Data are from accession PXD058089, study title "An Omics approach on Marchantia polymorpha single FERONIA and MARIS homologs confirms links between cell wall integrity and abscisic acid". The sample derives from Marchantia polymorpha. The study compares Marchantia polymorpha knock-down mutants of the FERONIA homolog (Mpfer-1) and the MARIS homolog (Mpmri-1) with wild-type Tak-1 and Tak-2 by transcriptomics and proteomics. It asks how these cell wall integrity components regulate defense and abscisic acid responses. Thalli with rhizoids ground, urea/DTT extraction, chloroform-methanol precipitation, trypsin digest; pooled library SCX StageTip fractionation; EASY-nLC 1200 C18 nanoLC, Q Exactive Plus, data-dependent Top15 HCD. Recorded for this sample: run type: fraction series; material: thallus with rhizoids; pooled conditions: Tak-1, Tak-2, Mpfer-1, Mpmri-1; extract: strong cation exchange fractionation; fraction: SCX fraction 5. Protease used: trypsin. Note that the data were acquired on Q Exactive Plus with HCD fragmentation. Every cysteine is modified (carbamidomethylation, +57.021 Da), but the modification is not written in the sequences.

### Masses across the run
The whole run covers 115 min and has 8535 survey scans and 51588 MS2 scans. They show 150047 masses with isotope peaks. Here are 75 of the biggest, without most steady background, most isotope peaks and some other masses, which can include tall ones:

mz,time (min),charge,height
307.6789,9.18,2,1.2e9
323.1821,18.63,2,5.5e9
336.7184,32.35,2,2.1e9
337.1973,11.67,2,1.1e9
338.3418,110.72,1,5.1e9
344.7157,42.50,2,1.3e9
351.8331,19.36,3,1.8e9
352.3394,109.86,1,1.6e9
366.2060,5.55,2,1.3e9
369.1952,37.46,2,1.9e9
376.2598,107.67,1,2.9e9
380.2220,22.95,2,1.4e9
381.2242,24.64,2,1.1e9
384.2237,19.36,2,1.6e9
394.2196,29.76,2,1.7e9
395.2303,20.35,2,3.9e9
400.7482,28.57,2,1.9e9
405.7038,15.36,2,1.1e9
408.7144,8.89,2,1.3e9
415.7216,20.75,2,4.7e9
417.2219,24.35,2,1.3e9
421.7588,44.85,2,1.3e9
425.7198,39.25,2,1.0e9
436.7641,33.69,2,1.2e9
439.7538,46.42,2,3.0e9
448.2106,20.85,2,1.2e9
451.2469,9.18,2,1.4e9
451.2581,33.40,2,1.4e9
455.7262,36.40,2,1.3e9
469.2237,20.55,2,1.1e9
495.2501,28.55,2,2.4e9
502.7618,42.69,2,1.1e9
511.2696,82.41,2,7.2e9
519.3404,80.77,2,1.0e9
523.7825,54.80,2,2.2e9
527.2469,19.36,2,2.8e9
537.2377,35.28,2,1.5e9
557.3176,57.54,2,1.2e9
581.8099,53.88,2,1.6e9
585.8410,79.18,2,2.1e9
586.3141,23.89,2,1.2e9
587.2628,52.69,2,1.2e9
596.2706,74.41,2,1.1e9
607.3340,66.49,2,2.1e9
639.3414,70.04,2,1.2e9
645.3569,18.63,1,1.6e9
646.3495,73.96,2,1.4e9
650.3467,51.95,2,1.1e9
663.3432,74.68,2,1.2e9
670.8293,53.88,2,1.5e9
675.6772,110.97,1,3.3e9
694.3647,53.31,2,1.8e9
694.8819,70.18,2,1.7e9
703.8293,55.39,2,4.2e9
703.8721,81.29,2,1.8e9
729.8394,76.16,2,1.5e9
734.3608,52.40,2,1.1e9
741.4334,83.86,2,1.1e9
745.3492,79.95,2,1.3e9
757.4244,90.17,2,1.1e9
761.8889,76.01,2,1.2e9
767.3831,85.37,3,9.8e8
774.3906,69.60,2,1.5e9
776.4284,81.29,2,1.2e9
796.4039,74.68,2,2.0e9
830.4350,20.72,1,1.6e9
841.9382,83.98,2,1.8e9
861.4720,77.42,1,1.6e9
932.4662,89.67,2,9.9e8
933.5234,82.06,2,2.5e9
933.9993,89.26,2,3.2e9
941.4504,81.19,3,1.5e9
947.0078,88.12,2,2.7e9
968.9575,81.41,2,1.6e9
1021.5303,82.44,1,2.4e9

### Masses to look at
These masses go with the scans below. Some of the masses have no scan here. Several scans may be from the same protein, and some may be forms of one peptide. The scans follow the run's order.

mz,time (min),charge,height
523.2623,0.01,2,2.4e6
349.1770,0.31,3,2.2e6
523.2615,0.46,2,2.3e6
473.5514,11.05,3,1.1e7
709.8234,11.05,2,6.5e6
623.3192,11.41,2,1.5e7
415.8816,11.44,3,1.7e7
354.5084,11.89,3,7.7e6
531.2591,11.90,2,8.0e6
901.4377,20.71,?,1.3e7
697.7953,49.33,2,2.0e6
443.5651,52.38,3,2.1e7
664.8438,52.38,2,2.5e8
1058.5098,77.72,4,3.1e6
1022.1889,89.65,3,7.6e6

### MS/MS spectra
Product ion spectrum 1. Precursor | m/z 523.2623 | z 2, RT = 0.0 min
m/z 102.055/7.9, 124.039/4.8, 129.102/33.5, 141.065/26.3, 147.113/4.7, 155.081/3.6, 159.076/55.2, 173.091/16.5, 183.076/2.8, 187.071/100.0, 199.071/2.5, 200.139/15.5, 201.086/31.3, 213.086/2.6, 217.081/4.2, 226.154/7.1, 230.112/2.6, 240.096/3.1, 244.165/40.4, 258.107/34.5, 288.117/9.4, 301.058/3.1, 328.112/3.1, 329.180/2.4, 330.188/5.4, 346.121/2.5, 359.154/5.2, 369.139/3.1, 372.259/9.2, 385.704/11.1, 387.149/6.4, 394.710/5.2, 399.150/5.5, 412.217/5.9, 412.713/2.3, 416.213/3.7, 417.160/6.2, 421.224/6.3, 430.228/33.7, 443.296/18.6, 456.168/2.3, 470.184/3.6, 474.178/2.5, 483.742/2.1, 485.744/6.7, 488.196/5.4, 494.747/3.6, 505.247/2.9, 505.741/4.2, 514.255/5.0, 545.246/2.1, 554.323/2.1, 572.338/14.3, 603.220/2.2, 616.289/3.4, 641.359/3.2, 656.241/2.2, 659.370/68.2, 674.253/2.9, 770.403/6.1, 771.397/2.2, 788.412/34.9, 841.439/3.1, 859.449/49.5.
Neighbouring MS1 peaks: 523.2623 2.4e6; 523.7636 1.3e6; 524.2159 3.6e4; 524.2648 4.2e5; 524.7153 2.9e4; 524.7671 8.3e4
Ion assignments:
147.113 → y1+
244.165 → y2+
372.259 → y3+
443.296 → y4+
572.338 → y5+
659.370 → y6+
330.188 → y6++
788.412 → y7+
394.710 → y7++
859.449 → y8+
430.228 → y8++
494.747 → y9++
187.071 → b2+
258.107 → b3+
387.149 → b4+
474.178 → b5+
603.220 → b6+
129.102 → y1-H2O+
226.154 → y2-H2O+
554.323 → y5-H2O+
641.359 → y6-H2O+
770.403 → y7-H2O+
385.704 → y7-H2O++
841.439 → y8-H2O+
421.224 → y8-H2O++
485.744 → y9-H2O++
240.096 → b3-H2O+
369.139 → b4-H2O+
456.168 → b5-H2O+
159.076 → a2+
230.112 → a3+
359.154 → a4+
514.255 → precursor-H2O++
173.091 → internal-EA-CO
183.076 → internal-EA-H2O
199.071 → internal-ES-H2O
200.139 → internal-AK
201.086 → internal-EA
217.081 → internal-ES
288.117 → internal-AES
328.112 → internal-ESE-H2O
329.180 → internal-EAK
346.121 → internal-ESE
416.213 → internal-SEAK
417.160 → internal-EAES
102.055 → immonium E
What it could be: {"GEAESEAKPK": "near certain"}

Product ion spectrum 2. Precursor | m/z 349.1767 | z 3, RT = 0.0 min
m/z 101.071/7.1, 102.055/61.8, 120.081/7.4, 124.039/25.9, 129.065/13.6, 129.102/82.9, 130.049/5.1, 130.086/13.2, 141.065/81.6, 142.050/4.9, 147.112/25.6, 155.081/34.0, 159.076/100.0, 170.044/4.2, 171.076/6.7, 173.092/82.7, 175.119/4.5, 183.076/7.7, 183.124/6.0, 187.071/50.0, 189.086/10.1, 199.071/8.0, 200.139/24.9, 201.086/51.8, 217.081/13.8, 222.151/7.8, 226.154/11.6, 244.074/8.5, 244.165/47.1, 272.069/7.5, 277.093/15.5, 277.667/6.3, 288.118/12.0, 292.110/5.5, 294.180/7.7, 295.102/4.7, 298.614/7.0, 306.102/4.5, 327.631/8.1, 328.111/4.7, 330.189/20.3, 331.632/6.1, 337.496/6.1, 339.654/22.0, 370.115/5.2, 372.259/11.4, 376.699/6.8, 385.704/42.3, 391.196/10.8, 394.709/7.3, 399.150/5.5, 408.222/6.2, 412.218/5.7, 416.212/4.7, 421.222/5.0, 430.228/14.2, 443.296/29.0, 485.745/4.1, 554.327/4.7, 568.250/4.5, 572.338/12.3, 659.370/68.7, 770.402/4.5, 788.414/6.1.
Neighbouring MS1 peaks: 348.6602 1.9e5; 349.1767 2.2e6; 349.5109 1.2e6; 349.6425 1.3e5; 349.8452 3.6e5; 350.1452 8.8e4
Same neutral mass as scan 1, in a different charge state and at about the same time. Shared peaks include that scan's y3+, y4+, y5+, y6+, y6++, y7+, y7++ and y8++.
Ion assignments:
147.112 → y1+
244.165 → y2+
372.259 → y3+
443.296 → y4+
222.151 → y4++
572.338 → y5+
659.370 → y6+
330.189 → y6++
788.414 → y7+
394.709 → y7++
430.228 → y8++
187.071 → b2+
129.102 → y1-H2O+
130.086 → y1-NH3+
226.154 → y2-H2O+
554.327 → y5-H2O+
277.667 → y5-H2O++
770.402 → y7-H2O+
385.704 → y7-H2O++
421.222 → y8-H2O++
485.745 → y9-H2O++
159.076 → a2+
288.118 → internal-AES
416.212 → internal-SEAK
102.055 → immonium E
What it could be: {"GEAESEAKPK": "near certain"}

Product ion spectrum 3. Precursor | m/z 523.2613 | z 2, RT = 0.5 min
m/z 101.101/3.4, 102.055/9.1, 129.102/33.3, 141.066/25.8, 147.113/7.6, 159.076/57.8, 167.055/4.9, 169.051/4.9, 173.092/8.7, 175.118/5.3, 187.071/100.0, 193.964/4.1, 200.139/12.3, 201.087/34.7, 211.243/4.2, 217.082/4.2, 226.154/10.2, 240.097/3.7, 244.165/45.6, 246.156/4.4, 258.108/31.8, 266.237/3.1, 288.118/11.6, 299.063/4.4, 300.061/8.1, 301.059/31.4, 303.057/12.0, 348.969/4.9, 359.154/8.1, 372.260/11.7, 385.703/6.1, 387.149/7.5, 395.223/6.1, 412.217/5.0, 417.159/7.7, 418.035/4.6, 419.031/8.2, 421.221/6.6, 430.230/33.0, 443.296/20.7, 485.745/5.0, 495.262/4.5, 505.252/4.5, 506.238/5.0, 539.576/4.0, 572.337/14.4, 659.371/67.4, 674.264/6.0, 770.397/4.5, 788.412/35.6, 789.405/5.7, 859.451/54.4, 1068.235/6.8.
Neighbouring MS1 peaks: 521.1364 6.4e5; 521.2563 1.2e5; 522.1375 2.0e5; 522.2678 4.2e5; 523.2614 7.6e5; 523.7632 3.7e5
Same neutral mass as scan 2, at another charge. Recurring here: scan 2's y1+, y2+, y3+, y4+, y5+, y6+, y7+ and y8++.
Ion assignments:
147.113 → y1+
244.165 → y2+
372.260 → y3+
443.296 → y4+
572.337 → y5+
659.371 → y6+
788.412 → y7+
859.451 → y8+
430.230 → y8++
187.071 → b2+
258.108 → b3+
387.149 → b4+
674.264 → b7+
129.102 → y1-H2O+
226.154 → y2-H2O+
770.397 → y7-H2O+
385.703 → y7-H2O++
421.221 → y8-H2O++
485.745 → y9-H2O++
240.097 → b3-H2O+
159.076 → a2+
359.154 → a4+
173.092 → internal-EA-CO
200.139 → internal-AK
201.087 → internal-EA
217.082 → internal-ES
288.118 → internal-AES
417.159 → internal-EAES
102.055 → immonium E
What it could be: {"GEAESEAKPK": "near certain"}

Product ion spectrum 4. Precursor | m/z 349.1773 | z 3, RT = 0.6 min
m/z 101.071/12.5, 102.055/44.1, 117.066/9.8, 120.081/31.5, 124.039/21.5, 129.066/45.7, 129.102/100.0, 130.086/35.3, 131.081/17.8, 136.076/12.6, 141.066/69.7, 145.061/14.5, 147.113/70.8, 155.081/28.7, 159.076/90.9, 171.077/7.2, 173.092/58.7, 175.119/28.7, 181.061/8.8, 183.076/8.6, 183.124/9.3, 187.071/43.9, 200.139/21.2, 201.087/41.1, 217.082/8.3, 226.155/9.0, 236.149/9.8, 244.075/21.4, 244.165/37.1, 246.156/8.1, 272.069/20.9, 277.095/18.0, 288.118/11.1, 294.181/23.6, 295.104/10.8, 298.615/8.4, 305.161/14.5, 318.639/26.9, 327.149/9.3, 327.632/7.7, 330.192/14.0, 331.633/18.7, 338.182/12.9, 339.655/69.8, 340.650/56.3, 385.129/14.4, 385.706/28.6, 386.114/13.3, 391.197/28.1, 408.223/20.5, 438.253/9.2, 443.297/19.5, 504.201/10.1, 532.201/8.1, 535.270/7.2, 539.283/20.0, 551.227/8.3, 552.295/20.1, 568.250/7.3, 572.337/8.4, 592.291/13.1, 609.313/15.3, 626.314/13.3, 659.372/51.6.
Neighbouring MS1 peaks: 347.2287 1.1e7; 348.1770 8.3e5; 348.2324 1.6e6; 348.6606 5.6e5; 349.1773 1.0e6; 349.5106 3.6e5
The same neutral mass as scan 1, at another charge. Shared peaks include scan 1's b2+, y1+, y2+, y4+, y5+, y6+ and y6++.
Ion assignments:
147.113 → y1+
244.165 → y2+
443.297 → y4+
572.337 → y5+
659.372 → y6+
330.192 → y6++
187.071 → b2+
129.102 → y1-H2O+
130.086 → y1-NH3+
226.155 → y2-H2O+
385.706 → y7-H2O++
159.076 → a2+
288.118 → internal-AES
102.055 → immonium E
What it could be: {"GEAESEAKPK": "near certain"}

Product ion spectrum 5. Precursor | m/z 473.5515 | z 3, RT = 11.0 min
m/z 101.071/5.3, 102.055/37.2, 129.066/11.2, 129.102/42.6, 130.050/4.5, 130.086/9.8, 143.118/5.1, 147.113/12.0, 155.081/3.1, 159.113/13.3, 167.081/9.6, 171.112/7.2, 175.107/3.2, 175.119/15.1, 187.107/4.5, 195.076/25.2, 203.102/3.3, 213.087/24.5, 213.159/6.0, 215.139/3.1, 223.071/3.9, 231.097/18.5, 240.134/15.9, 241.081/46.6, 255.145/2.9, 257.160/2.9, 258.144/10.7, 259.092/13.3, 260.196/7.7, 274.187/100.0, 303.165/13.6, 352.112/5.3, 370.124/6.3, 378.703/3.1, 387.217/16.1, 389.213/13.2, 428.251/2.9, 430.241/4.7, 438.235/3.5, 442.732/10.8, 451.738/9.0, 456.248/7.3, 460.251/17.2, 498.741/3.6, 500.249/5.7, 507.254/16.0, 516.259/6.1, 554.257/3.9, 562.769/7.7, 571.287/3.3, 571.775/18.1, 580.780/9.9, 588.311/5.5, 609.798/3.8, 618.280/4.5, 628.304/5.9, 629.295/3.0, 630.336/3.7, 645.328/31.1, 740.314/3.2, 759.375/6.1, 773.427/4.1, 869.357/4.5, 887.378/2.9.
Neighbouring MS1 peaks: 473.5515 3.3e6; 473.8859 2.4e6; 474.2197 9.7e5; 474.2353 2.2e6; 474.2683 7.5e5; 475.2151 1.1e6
Ion assignments:
175.119 → y1+
274.187 → y2+
389.213 → y3+
460.251 → y4+
588.311 → y5+
645.328 → y6+
773.427 → y7+
387.217 → y7++
451.738 → y8++
516.259 → y9++
580.780 → y10++
259.092 → b2+
257.160 → y2-NH3+
571.287 → y5-NH3+
628.304 → y6-NH3+
378.703 → y7-NH3++
442.732 → y8-H2O++
507.254 → y9-H2O++
571.775 → y10-H2O++
241.081 → b2-H2O+
370.124 → b3-H2O+
102.055 → a1+
231.097 → a2+
240.134 → internal-EK-H2O
258.144 → internal-EK
101.071 → immonium Q
What it could be: {"EEEEEKGQADVR": "near certain"}

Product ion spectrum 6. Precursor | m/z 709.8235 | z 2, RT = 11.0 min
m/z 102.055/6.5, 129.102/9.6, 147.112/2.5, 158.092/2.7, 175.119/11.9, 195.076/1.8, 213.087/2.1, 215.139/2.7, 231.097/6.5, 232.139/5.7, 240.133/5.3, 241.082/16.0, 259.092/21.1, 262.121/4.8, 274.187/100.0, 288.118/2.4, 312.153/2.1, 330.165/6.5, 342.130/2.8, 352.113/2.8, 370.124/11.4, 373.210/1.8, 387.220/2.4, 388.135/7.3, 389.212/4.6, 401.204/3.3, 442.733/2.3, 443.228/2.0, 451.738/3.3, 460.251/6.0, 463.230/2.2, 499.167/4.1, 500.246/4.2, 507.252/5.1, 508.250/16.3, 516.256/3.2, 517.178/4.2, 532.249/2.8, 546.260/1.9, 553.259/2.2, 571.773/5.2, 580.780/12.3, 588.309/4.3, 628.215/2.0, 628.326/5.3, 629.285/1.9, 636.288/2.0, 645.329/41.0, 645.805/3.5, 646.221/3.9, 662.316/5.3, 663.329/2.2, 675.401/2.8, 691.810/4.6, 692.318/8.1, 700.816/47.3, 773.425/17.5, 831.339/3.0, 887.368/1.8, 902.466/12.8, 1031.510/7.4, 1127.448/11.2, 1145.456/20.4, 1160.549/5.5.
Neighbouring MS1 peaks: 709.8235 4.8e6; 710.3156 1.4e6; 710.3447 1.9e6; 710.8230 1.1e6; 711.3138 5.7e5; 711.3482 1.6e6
Same neutral mass as scan 5, in a different charge state and at about the same time. Shared peaks include that scan's y4+, y5+, y6+, y7+, y7++, y8++, y9++ and y10++.
Ion assignments:
175.119 → y1+
274.187 → y2+
389.212 → y3+
460.251 → y4+
588.309 → y5+
645.329 → y6+
773.425 → y7+
387.220 → y7++
902.466 → y8+
451.738 → y8++
1031.510 → y9+
516.256 → y9++
1160.549 → y10+
580.780 → y10++
259.092 → b2+
388.135 → b3+
517.178 → b4+
646.221 → b5+
831.339 → b7+
1145.456 → b10+
158.092 → y1-NH3+
443.228 → y4-NH3+
442.733 → y8-H2O++
507.252 → y9-H2O++
571.773 → y10-H2O++
241.082 → b2-H2O+
370.124 → b3-H2O+
499.167 → b4-H2O+
628.215 → b5-H2O+
1127.448 → b10-H2O+
102.055 → a1+
231.097 → a2+
700.816 → precursor-H2O++
What it could be: {"EEEEEKGQADVR": "near certain"}

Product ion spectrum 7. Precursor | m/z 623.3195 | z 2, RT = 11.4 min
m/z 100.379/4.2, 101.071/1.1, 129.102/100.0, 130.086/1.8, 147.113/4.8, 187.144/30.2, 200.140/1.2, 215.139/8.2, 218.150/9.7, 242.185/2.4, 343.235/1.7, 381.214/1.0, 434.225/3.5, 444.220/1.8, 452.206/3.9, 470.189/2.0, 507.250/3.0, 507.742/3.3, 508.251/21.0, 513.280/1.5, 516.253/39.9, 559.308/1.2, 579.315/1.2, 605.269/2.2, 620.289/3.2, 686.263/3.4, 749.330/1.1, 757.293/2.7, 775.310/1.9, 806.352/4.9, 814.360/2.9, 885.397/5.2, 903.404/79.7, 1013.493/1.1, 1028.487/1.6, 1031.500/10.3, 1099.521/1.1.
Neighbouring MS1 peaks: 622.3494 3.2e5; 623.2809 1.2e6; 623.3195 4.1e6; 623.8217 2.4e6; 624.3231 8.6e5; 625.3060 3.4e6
Ion assignments:
147.113 → y1+
218.150 → y2+
434.225 → y4+
620.289 → y6+
749.330 → y7+
806.352 → y8+
903.404 → y9+
452.206 → y9++
1031.500 → y10+
516.253 → y10++
215.139 → b2+
343.235 → b3+
1028.487 → b10+
1099.521 → b11+
129.102 → y1-H2O+
130.086 → y1-NH3+
200.140 → y2-H2O+
885.397 → y9-H2O+
1013.493 → y10-H2O+
507.250 → y10-H2O++
507.742 → y10-NH3++
187.144 → a2+
242.185 → internal-IK
470.189 → internal-PGEGE
What it could be: {"TIKPGEGESEAK": "near certain"}

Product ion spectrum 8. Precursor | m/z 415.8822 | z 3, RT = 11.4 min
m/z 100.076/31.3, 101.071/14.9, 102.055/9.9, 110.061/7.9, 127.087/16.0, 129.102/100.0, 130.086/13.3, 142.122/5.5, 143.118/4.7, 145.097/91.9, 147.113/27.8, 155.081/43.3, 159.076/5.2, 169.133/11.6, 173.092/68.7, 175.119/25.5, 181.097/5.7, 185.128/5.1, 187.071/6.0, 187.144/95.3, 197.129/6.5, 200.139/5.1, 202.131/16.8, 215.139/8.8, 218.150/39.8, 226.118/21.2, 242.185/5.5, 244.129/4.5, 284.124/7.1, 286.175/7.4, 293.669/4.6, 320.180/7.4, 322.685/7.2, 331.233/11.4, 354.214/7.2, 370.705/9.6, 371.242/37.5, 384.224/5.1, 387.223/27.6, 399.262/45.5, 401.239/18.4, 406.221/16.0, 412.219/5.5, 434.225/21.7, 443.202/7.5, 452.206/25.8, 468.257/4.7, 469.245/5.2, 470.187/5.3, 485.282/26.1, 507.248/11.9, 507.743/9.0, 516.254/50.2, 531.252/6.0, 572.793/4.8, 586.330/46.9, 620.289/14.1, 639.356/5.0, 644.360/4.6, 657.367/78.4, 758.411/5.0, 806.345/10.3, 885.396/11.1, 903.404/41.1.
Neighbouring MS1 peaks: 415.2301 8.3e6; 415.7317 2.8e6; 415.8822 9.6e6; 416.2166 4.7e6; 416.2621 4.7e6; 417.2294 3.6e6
Same neutral mass as scan 7, at another charge and at about the same time. Shared peaks include that scan's y1+, y2+, y4+, y6+, y8+, y9+, y9++ and y10++.
Ion assignments:
147.113 → y1+
218.150 → y2+
434.225 → y4+
620.289 → y6+
806.345 → y8+
903.404 → y9+
452.206 → y9++
516.254 → y10++
572.793 → y11++
215.139 → b2+
129.102 → y1-H2O+
130.086 → y1-NH3+
200.139 → y2-H2O+
885.396 → y9-H2O+
443.202 → y9-H2O++
507.248 → y10-H2O++
507.743 → y10-NH3++
197.129 → b2-H2O+
187.144 → a2+
284.124 → internal-PGE
412.219 → internal-KPGE
470.187 → internal-PGEGE
102.055 → immonium E
What it could be: {"TIKPGEGESEAK": "near certain"}
Apparently also in the isolation window: ATATNPVR, 2+, precursor 415.23. Ions: b2+ 173.092, y1+ 175.119, b3+ 244.129, y3+ 371.242, y4+ 485.282, y5+ 586.330, y6+ 657.367, y7+ 758.411

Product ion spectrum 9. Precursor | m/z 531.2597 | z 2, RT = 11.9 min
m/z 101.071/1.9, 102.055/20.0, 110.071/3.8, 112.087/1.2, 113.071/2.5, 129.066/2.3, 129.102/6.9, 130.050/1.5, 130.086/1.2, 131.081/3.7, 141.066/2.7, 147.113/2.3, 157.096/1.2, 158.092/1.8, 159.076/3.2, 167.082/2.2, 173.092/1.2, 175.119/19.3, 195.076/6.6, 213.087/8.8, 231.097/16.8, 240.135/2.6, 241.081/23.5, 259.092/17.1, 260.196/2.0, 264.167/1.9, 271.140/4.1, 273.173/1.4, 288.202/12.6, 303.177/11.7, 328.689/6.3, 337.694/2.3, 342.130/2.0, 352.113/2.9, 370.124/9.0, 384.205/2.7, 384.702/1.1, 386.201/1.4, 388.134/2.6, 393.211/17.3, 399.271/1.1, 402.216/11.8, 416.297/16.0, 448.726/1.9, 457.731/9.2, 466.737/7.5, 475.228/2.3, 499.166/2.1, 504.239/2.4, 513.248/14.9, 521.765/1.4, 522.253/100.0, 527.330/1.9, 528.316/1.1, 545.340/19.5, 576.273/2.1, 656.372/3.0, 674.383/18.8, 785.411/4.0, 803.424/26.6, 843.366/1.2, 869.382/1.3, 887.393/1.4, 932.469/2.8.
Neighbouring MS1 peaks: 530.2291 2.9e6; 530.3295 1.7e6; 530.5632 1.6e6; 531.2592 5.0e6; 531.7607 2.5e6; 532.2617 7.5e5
Ion assignments:
175.119 → y1+
288.202 → y2+
416.297 → y3+
545.340 → y4+
273.173 → y4++
674.383 → y5+
337.694 → y5++
803.424 → y6+
402.216 → y6++
932.469 → y7+
466.737 → y7++
259.092 → b2+
388.134 → b3+
887.393 → b7+
158.092 → y1-NH3+
399.271 → y3-NH3+
527.330 → y4-H2O+
528.316 → y4-NH3+
264.167 → y4-H2O++
656.372 → y5-H2O+
328.689 → y5-H2O++
785.411 → y6-H2O+
393.211 → y6-H2O++
457.731 → y7-H2O++
241.081 → b2-H2O+
370.124 → b3-H2O+
499.166 → b4-H2O+
869.382 → b7-H2O+
102.055 → a1+
231.097 → a2+
522.253 → precursor-H2O++
112.087 → immonium R-NH3
What it could be: {"EEEEEKIR": "toss-up", "EEEEEKLR": "toss-up"}

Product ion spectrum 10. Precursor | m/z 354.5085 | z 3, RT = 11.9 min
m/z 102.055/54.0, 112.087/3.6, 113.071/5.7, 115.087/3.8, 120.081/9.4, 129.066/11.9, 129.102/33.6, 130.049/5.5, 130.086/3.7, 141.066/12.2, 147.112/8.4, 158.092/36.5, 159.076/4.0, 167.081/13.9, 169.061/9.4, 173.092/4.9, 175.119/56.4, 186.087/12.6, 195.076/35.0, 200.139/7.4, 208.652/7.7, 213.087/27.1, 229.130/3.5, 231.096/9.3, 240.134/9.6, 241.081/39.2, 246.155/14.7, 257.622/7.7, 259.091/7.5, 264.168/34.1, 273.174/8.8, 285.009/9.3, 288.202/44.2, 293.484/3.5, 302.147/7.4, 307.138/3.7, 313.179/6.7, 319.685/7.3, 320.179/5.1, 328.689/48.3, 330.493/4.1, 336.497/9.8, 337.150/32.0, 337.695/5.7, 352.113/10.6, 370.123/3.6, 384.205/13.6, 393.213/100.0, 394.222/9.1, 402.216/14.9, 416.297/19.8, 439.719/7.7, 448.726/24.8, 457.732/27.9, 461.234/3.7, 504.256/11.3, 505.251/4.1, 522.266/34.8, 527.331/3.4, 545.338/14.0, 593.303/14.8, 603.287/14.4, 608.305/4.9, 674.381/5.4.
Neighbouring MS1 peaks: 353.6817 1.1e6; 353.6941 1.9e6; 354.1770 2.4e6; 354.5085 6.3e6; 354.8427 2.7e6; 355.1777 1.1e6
Ion assignments:
175.119 → y1+
288.202 → y2+
416.297 → y3+
208.652 → y3++
545.338 → y4+
273.174 → y4++
674.381 → y5+
337.695 → y5++
402.216 → y6++
259.091 → b2+
158.092 → y1-NH3+
200.139 → y3-NH3++
527.331 → y4-H2O+
264.168 → y4-H2O++
328.689 → y5-H2O++
393.213 → y6-H2O++
457.732 → y7-H2O++
241.081 → b2-H2O+
370.123 → b3-H2O+
102.055 → a1+
231.096 → a2+
112.087 → immonium R-NH3
What it could be: {"EEEEEKIR": "toss-up", "EEEEEKLR": "toss-up"}

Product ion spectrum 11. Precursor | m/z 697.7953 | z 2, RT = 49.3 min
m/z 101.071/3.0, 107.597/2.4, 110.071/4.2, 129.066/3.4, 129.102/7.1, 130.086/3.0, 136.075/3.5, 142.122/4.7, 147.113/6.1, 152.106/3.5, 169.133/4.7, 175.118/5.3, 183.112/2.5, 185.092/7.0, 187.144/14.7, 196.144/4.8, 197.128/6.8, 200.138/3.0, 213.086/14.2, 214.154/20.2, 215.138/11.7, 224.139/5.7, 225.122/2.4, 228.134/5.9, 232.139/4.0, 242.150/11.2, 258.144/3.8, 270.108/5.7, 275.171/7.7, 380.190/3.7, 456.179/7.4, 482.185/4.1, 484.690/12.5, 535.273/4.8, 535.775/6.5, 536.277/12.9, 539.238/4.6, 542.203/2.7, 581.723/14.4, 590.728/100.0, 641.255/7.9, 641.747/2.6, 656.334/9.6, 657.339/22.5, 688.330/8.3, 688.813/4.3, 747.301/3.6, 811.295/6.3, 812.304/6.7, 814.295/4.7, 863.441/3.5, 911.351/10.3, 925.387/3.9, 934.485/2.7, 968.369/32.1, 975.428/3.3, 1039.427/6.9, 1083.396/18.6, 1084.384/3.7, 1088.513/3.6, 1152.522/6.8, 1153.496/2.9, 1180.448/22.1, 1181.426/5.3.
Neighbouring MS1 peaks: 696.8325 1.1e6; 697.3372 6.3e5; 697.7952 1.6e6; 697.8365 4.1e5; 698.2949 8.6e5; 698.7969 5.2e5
Ion assignments:
175.118 → y1+
232.139 → y2+
539.238 → y4+
814.295 → y6+
911.351 → y7+
456.179 → y7++
968.369 → y8+
484.690 → y8++
1083.396 → y9+
542.203 → y9++
1180.448 → y10+
590.728 → y10++
641.255 → y11++
215.138 → b2+
581.723 → y10-H2O++
197.128 → b2-H2O+
187.144 → a2+
185.092 → internal-PD-CO
213.086 → internal-PD
270.108 → internal-PDG
482.185 → internal-PDGPD
What it could be: {"LTPDGPDCCFGR": "near certain"}

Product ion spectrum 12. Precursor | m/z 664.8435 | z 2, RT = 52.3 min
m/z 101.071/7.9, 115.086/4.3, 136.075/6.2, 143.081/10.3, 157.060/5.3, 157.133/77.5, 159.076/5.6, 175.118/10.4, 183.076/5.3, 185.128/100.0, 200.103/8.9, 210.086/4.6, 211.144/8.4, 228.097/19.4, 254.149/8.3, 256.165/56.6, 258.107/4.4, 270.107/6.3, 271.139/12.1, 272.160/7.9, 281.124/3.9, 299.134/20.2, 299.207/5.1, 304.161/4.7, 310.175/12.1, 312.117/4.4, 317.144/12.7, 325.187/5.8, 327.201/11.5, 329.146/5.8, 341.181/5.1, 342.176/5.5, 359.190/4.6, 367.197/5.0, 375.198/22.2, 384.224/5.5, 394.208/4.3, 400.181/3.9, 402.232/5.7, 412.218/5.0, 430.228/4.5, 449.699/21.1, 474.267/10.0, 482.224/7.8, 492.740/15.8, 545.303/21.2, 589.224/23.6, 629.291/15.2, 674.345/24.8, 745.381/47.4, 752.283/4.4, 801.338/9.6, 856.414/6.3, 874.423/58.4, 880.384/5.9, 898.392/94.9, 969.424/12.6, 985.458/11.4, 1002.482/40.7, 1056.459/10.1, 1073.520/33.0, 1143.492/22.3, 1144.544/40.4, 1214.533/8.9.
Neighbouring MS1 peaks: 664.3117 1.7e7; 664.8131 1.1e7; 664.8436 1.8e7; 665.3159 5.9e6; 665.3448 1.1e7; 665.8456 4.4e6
Ion assignments:
175.118 → y1+
304.161 → y2+
375.198 → y3+
474.267 → y4+
545.303 → y5+
674.345 → y6+
745.381 → y7+
874.423 → y8+
1002.482 → y9+
1073.520 → y10+
185.128 → b2+
256.165 → b3+
327.201 → b4+
856.414 → y8-H2O+
985.458 → y9-NH3+
492.740 → y9-H2O++
157.133 → a2+
299.207 → a4+
115.086 → internal-AA-CO
143.081 → internal-AA
200.103 → internal-AQ
258.107 → internal-QE
271.139 → internal-AAQ
329.146 → internal-AQE
384.224 → internal-LAAQ
400.181 → internal-AAQE
101.071 → immonium Q
What it could be: {"ALAAQEAEAVAER": "near certain"}

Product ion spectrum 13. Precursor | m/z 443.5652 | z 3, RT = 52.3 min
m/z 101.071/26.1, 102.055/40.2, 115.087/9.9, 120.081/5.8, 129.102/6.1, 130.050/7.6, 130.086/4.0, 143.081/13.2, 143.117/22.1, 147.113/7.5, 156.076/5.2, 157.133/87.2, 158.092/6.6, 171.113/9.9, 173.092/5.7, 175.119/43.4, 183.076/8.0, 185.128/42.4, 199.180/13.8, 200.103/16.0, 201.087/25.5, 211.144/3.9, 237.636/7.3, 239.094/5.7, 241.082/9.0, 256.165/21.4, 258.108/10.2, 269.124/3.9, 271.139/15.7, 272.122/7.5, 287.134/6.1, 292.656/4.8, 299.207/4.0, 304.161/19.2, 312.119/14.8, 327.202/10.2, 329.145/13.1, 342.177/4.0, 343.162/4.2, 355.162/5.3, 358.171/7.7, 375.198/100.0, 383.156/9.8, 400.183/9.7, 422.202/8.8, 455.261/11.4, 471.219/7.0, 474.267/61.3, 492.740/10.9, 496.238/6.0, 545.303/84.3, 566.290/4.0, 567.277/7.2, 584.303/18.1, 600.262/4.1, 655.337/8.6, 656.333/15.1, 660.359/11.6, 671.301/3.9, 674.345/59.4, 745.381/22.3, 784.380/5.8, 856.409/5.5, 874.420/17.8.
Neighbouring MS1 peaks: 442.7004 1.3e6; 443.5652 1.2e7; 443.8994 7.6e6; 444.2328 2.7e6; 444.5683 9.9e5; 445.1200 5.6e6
Same neutral mass as scan 12, in a different charge state and at about the same time. Shared peaks include that scan's y1+, y2+, y3+, y4+, y5+, y6+, y7+ and y8+.
Ion assignments:
175.119 → y1+
304.161 → y2+
375.198 → y3+
474.267 → y4+
237.636 → y4++
545.303 → y5+
674.345 → y6+
745.381 → y7+
874.420 → y8+
185.128 → b2+
256.165 → b3+
327.202 → b4+
455.261 → b5+
584.303 → b6+
655.337 → b7+
784.380 → b8+
158.092 → y1-NH3+
287.134 → y2-NH3+
358.171 → y3-NH3+
656.333 → y6-H2O+
856.409 → y8-H2O+
492.740 → y9-H2O++
566.290 → b6-H2O+
567.277 → b6-NH3+
157.133 → a2+
299.207 → a4+
115.087 → internal-AA-CO
143.081 → internal-AA
143.117 → internal-AV-CO
171.113 → internal-AV
173.092 → internal-EA-CO
183.076 → internal-EA-H2O
200.103 → internal-AQ
201.087 → internal-EA
258.108 → internal-QE
271.139 → internal-AAQ
272.122 → internal-AEA
329.145 → internal-AQE
400.183 → internal-AAQE
101.071 → immonium Q
102.055 → immonium E
What it could be: {"ALAAQEAEAVAER": "near certain"}

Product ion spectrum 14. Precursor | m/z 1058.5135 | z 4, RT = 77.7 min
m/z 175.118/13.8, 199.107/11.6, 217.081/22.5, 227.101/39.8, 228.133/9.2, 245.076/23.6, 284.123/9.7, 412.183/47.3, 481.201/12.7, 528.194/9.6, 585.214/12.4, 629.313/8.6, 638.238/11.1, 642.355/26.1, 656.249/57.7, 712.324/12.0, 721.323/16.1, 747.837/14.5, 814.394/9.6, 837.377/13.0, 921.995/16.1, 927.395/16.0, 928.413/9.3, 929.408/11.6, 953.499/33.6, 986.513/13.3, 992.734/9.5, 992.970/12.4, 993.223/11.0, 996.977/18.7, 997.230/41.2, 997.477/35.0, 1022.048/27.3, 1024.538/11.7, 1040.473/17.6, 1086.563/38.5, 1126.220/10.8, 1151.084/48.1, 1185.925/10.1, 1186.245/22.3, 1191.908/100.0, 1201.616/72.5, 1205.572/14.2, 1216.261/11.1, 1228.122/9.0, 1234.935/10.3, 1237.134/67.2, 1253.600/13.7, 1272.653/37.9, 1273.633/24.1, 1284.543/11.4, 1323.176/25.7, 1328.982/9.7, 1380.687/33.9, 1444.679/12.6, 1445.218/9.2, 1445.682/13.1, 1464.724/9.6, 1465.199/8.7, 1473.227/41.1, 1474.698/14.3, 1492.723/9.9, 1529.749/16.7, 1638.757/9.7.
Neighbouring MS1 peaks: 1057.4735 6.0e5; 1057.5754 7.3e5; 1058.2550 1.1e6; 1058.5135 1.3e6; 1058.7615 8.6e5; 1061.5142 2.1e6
Ion assignments:
921.995 → y16++
986.513 → y17++
1022.048 → y18++
1086.563 → y19++
1151.084 → y20++
1201.616 → y21++
1237.134 → y22++
1272.653 → y23++
1323.176 → y24++
1380.687 → y25++
1473.227 → y27++
1529.749 → y28++
1191.908 → y33+++
1253.600 → y36+++
1328.982 → y38+++
245.076 → b2+
528.194 → b5+
585.214 → b6+
656.249 → b7+
1284.543 → b13+
642.355 → y11-H2O++
1228.122 → y22-H2O++
1464.724 → y27-NH3++
638.238 → b7-H2O+
217.081 → a2+
199.107 → internal-PT
227.101 → internal-EP
284.123 → internal-PEG
412.183 → internal-PEGGA
629.313 → internal-PTTSEL
What it could be: {"DEPEGGAPTTSELGQDTAATEEAETTELPRPSRPLSPYTK picked at isotope +2": "very likely"}

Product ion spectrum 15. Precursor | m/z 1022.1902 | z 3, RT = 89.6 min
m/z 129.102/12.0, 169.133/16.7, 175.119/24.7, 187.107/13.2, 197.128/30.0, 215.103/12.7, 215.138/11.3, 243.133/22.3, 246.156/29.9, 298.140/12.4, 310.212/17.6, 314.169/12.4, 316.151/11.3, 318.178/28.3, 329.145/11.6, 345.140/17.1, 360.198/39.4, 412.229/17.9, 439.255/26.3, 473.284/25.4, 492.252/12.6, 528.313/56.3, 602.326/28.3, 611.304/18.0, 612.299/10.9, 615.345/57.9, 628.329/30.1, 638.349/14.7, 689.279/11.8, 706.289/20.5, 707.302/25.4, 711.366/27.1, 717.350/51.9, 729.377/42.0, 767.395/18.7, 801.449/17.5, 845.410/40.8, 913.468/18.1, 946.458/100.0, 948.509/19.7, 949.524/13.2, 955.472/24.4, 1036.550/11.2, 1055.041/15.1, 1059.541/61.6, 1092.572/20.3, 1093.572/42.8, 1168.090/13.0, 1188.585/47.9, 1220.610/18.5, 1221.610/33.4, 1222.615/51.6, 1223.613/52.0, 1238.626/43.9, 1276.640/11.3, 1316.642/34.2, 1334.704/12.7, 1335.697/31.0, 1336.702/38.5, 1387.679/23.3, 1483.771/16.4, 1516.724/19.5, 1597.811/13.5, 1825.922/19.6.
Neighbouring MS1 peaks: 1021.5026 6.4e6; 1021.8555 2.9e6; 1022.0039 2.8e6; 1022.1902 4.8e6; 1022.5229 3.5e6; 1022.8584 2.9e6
Ion assignments:
175.119 → y1+
246.156 → y2+
360.198 → y3+
473.284 → y4+
602.326 → y5+
717.350 → y6+
845.410 → y7+
946.458 → y8+
1059.541 → y9+
1188.585 → y10+
1316.642 → y11+
1387.679 → y12+
1516.724 → y13+
1825.922 → y16+
913.468 → y16++
1055.041 → y19++
1168.090 → y21++
243.133 → b2+
314.169 → b3+
628.329 → b6+
729.377 → b7+
955.472 → b9+
1238.626 → b12+
611.304 → b6-NH3+
711.366 → b7-H2O+
1220.610 → b12-H2O+
215.138 → a2+
169.133 → internal-VP-CO
187.107 → internal-SV
197.128 → internal-VP
310.212 → internal-PVI
329.145 → internal-EAQ
345.140 → internal-TQD
439.255 → internal-PVIE
638.349 → internal-PVIEAQ
1221.610 → b12-H2O+ isotope
What it could be: {"LEASQVTPEPSVPVIEAQELTQDELNAR picked at isotope +1": "near certain"}

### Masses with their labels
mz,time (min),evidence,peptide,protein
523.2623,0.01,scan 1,GEAESEAKPK,NAD(P)-binding domain-containing protein (A0A176W156)
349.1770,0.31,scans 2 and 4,GEAESEAKPK,NAD(P)-binding domain-containing protein (A0A176W156)
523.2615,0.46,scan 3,GEAESEAKPK,NAD(P)-binding domain-containing protein (A0A176W156)
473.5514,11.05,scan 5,EEEEEKGQADVR,NAD(P)-binding domain-containing protein (A0A176W156)
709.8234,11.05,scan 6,EEEEEKGQADVR,NAD(P)-binding domain-containing protein (A0A176W156)
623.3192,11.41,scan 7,TIKPGEGESEAK,NAD(P)-binding domain-containing protein (A0A176W156)
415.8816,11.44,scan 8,TIKPGEGESEAK,NAD(P)-binding domain-containing protein (A0A176W156)
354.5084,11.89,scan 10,EEEEEKIR (I or L uncertain),NAD(P)-binding domain-containing protein (A0A176W156)
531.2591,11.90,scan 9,EEEEEKIR (I or L uncertain),NAD(P)-binding domain-containing protein (A0A176W156)
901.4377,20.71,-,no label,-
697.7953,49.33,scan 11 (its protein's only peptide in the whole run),LTPDGPDCCFGR,Uncharacterized protein (A0AAF6BH95) (rests on one peptide)
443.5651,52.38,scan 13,ALAAQEAEAVAER,NAD(P)-binding domain-containing protein (A0A176W156)
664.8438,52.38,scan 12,ALAAQEAEAVAER,NAD(P)-binding domain-containing protein (A0A176W156)
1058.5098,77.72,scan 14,DEPEGGAPTTSELGQDTAATEEAETTELPRPSRPLSPYTK picked at isotope +2,NAD(P)-binding domain-containing protein (A0A176W156)
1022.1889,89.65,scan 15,LEASQVTPEPSVPVIEAQELTQDELNAR picked at isotope +1,NAD(P)-binding domain-containing protein (A0A176W156)

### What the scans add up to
- Scans 1, 2, 3, 4, 5, 6, 7, 8, 9, 10, 12, 13, 14 and 15: 7 peptides of NAD(P)-binding domain-containing protein (AXG93_1712s1040, A0A176W156). These scans cover residues 670-677, 798-819, 828-867, 1012-1051 and 1060-1072 of its 1213 residues.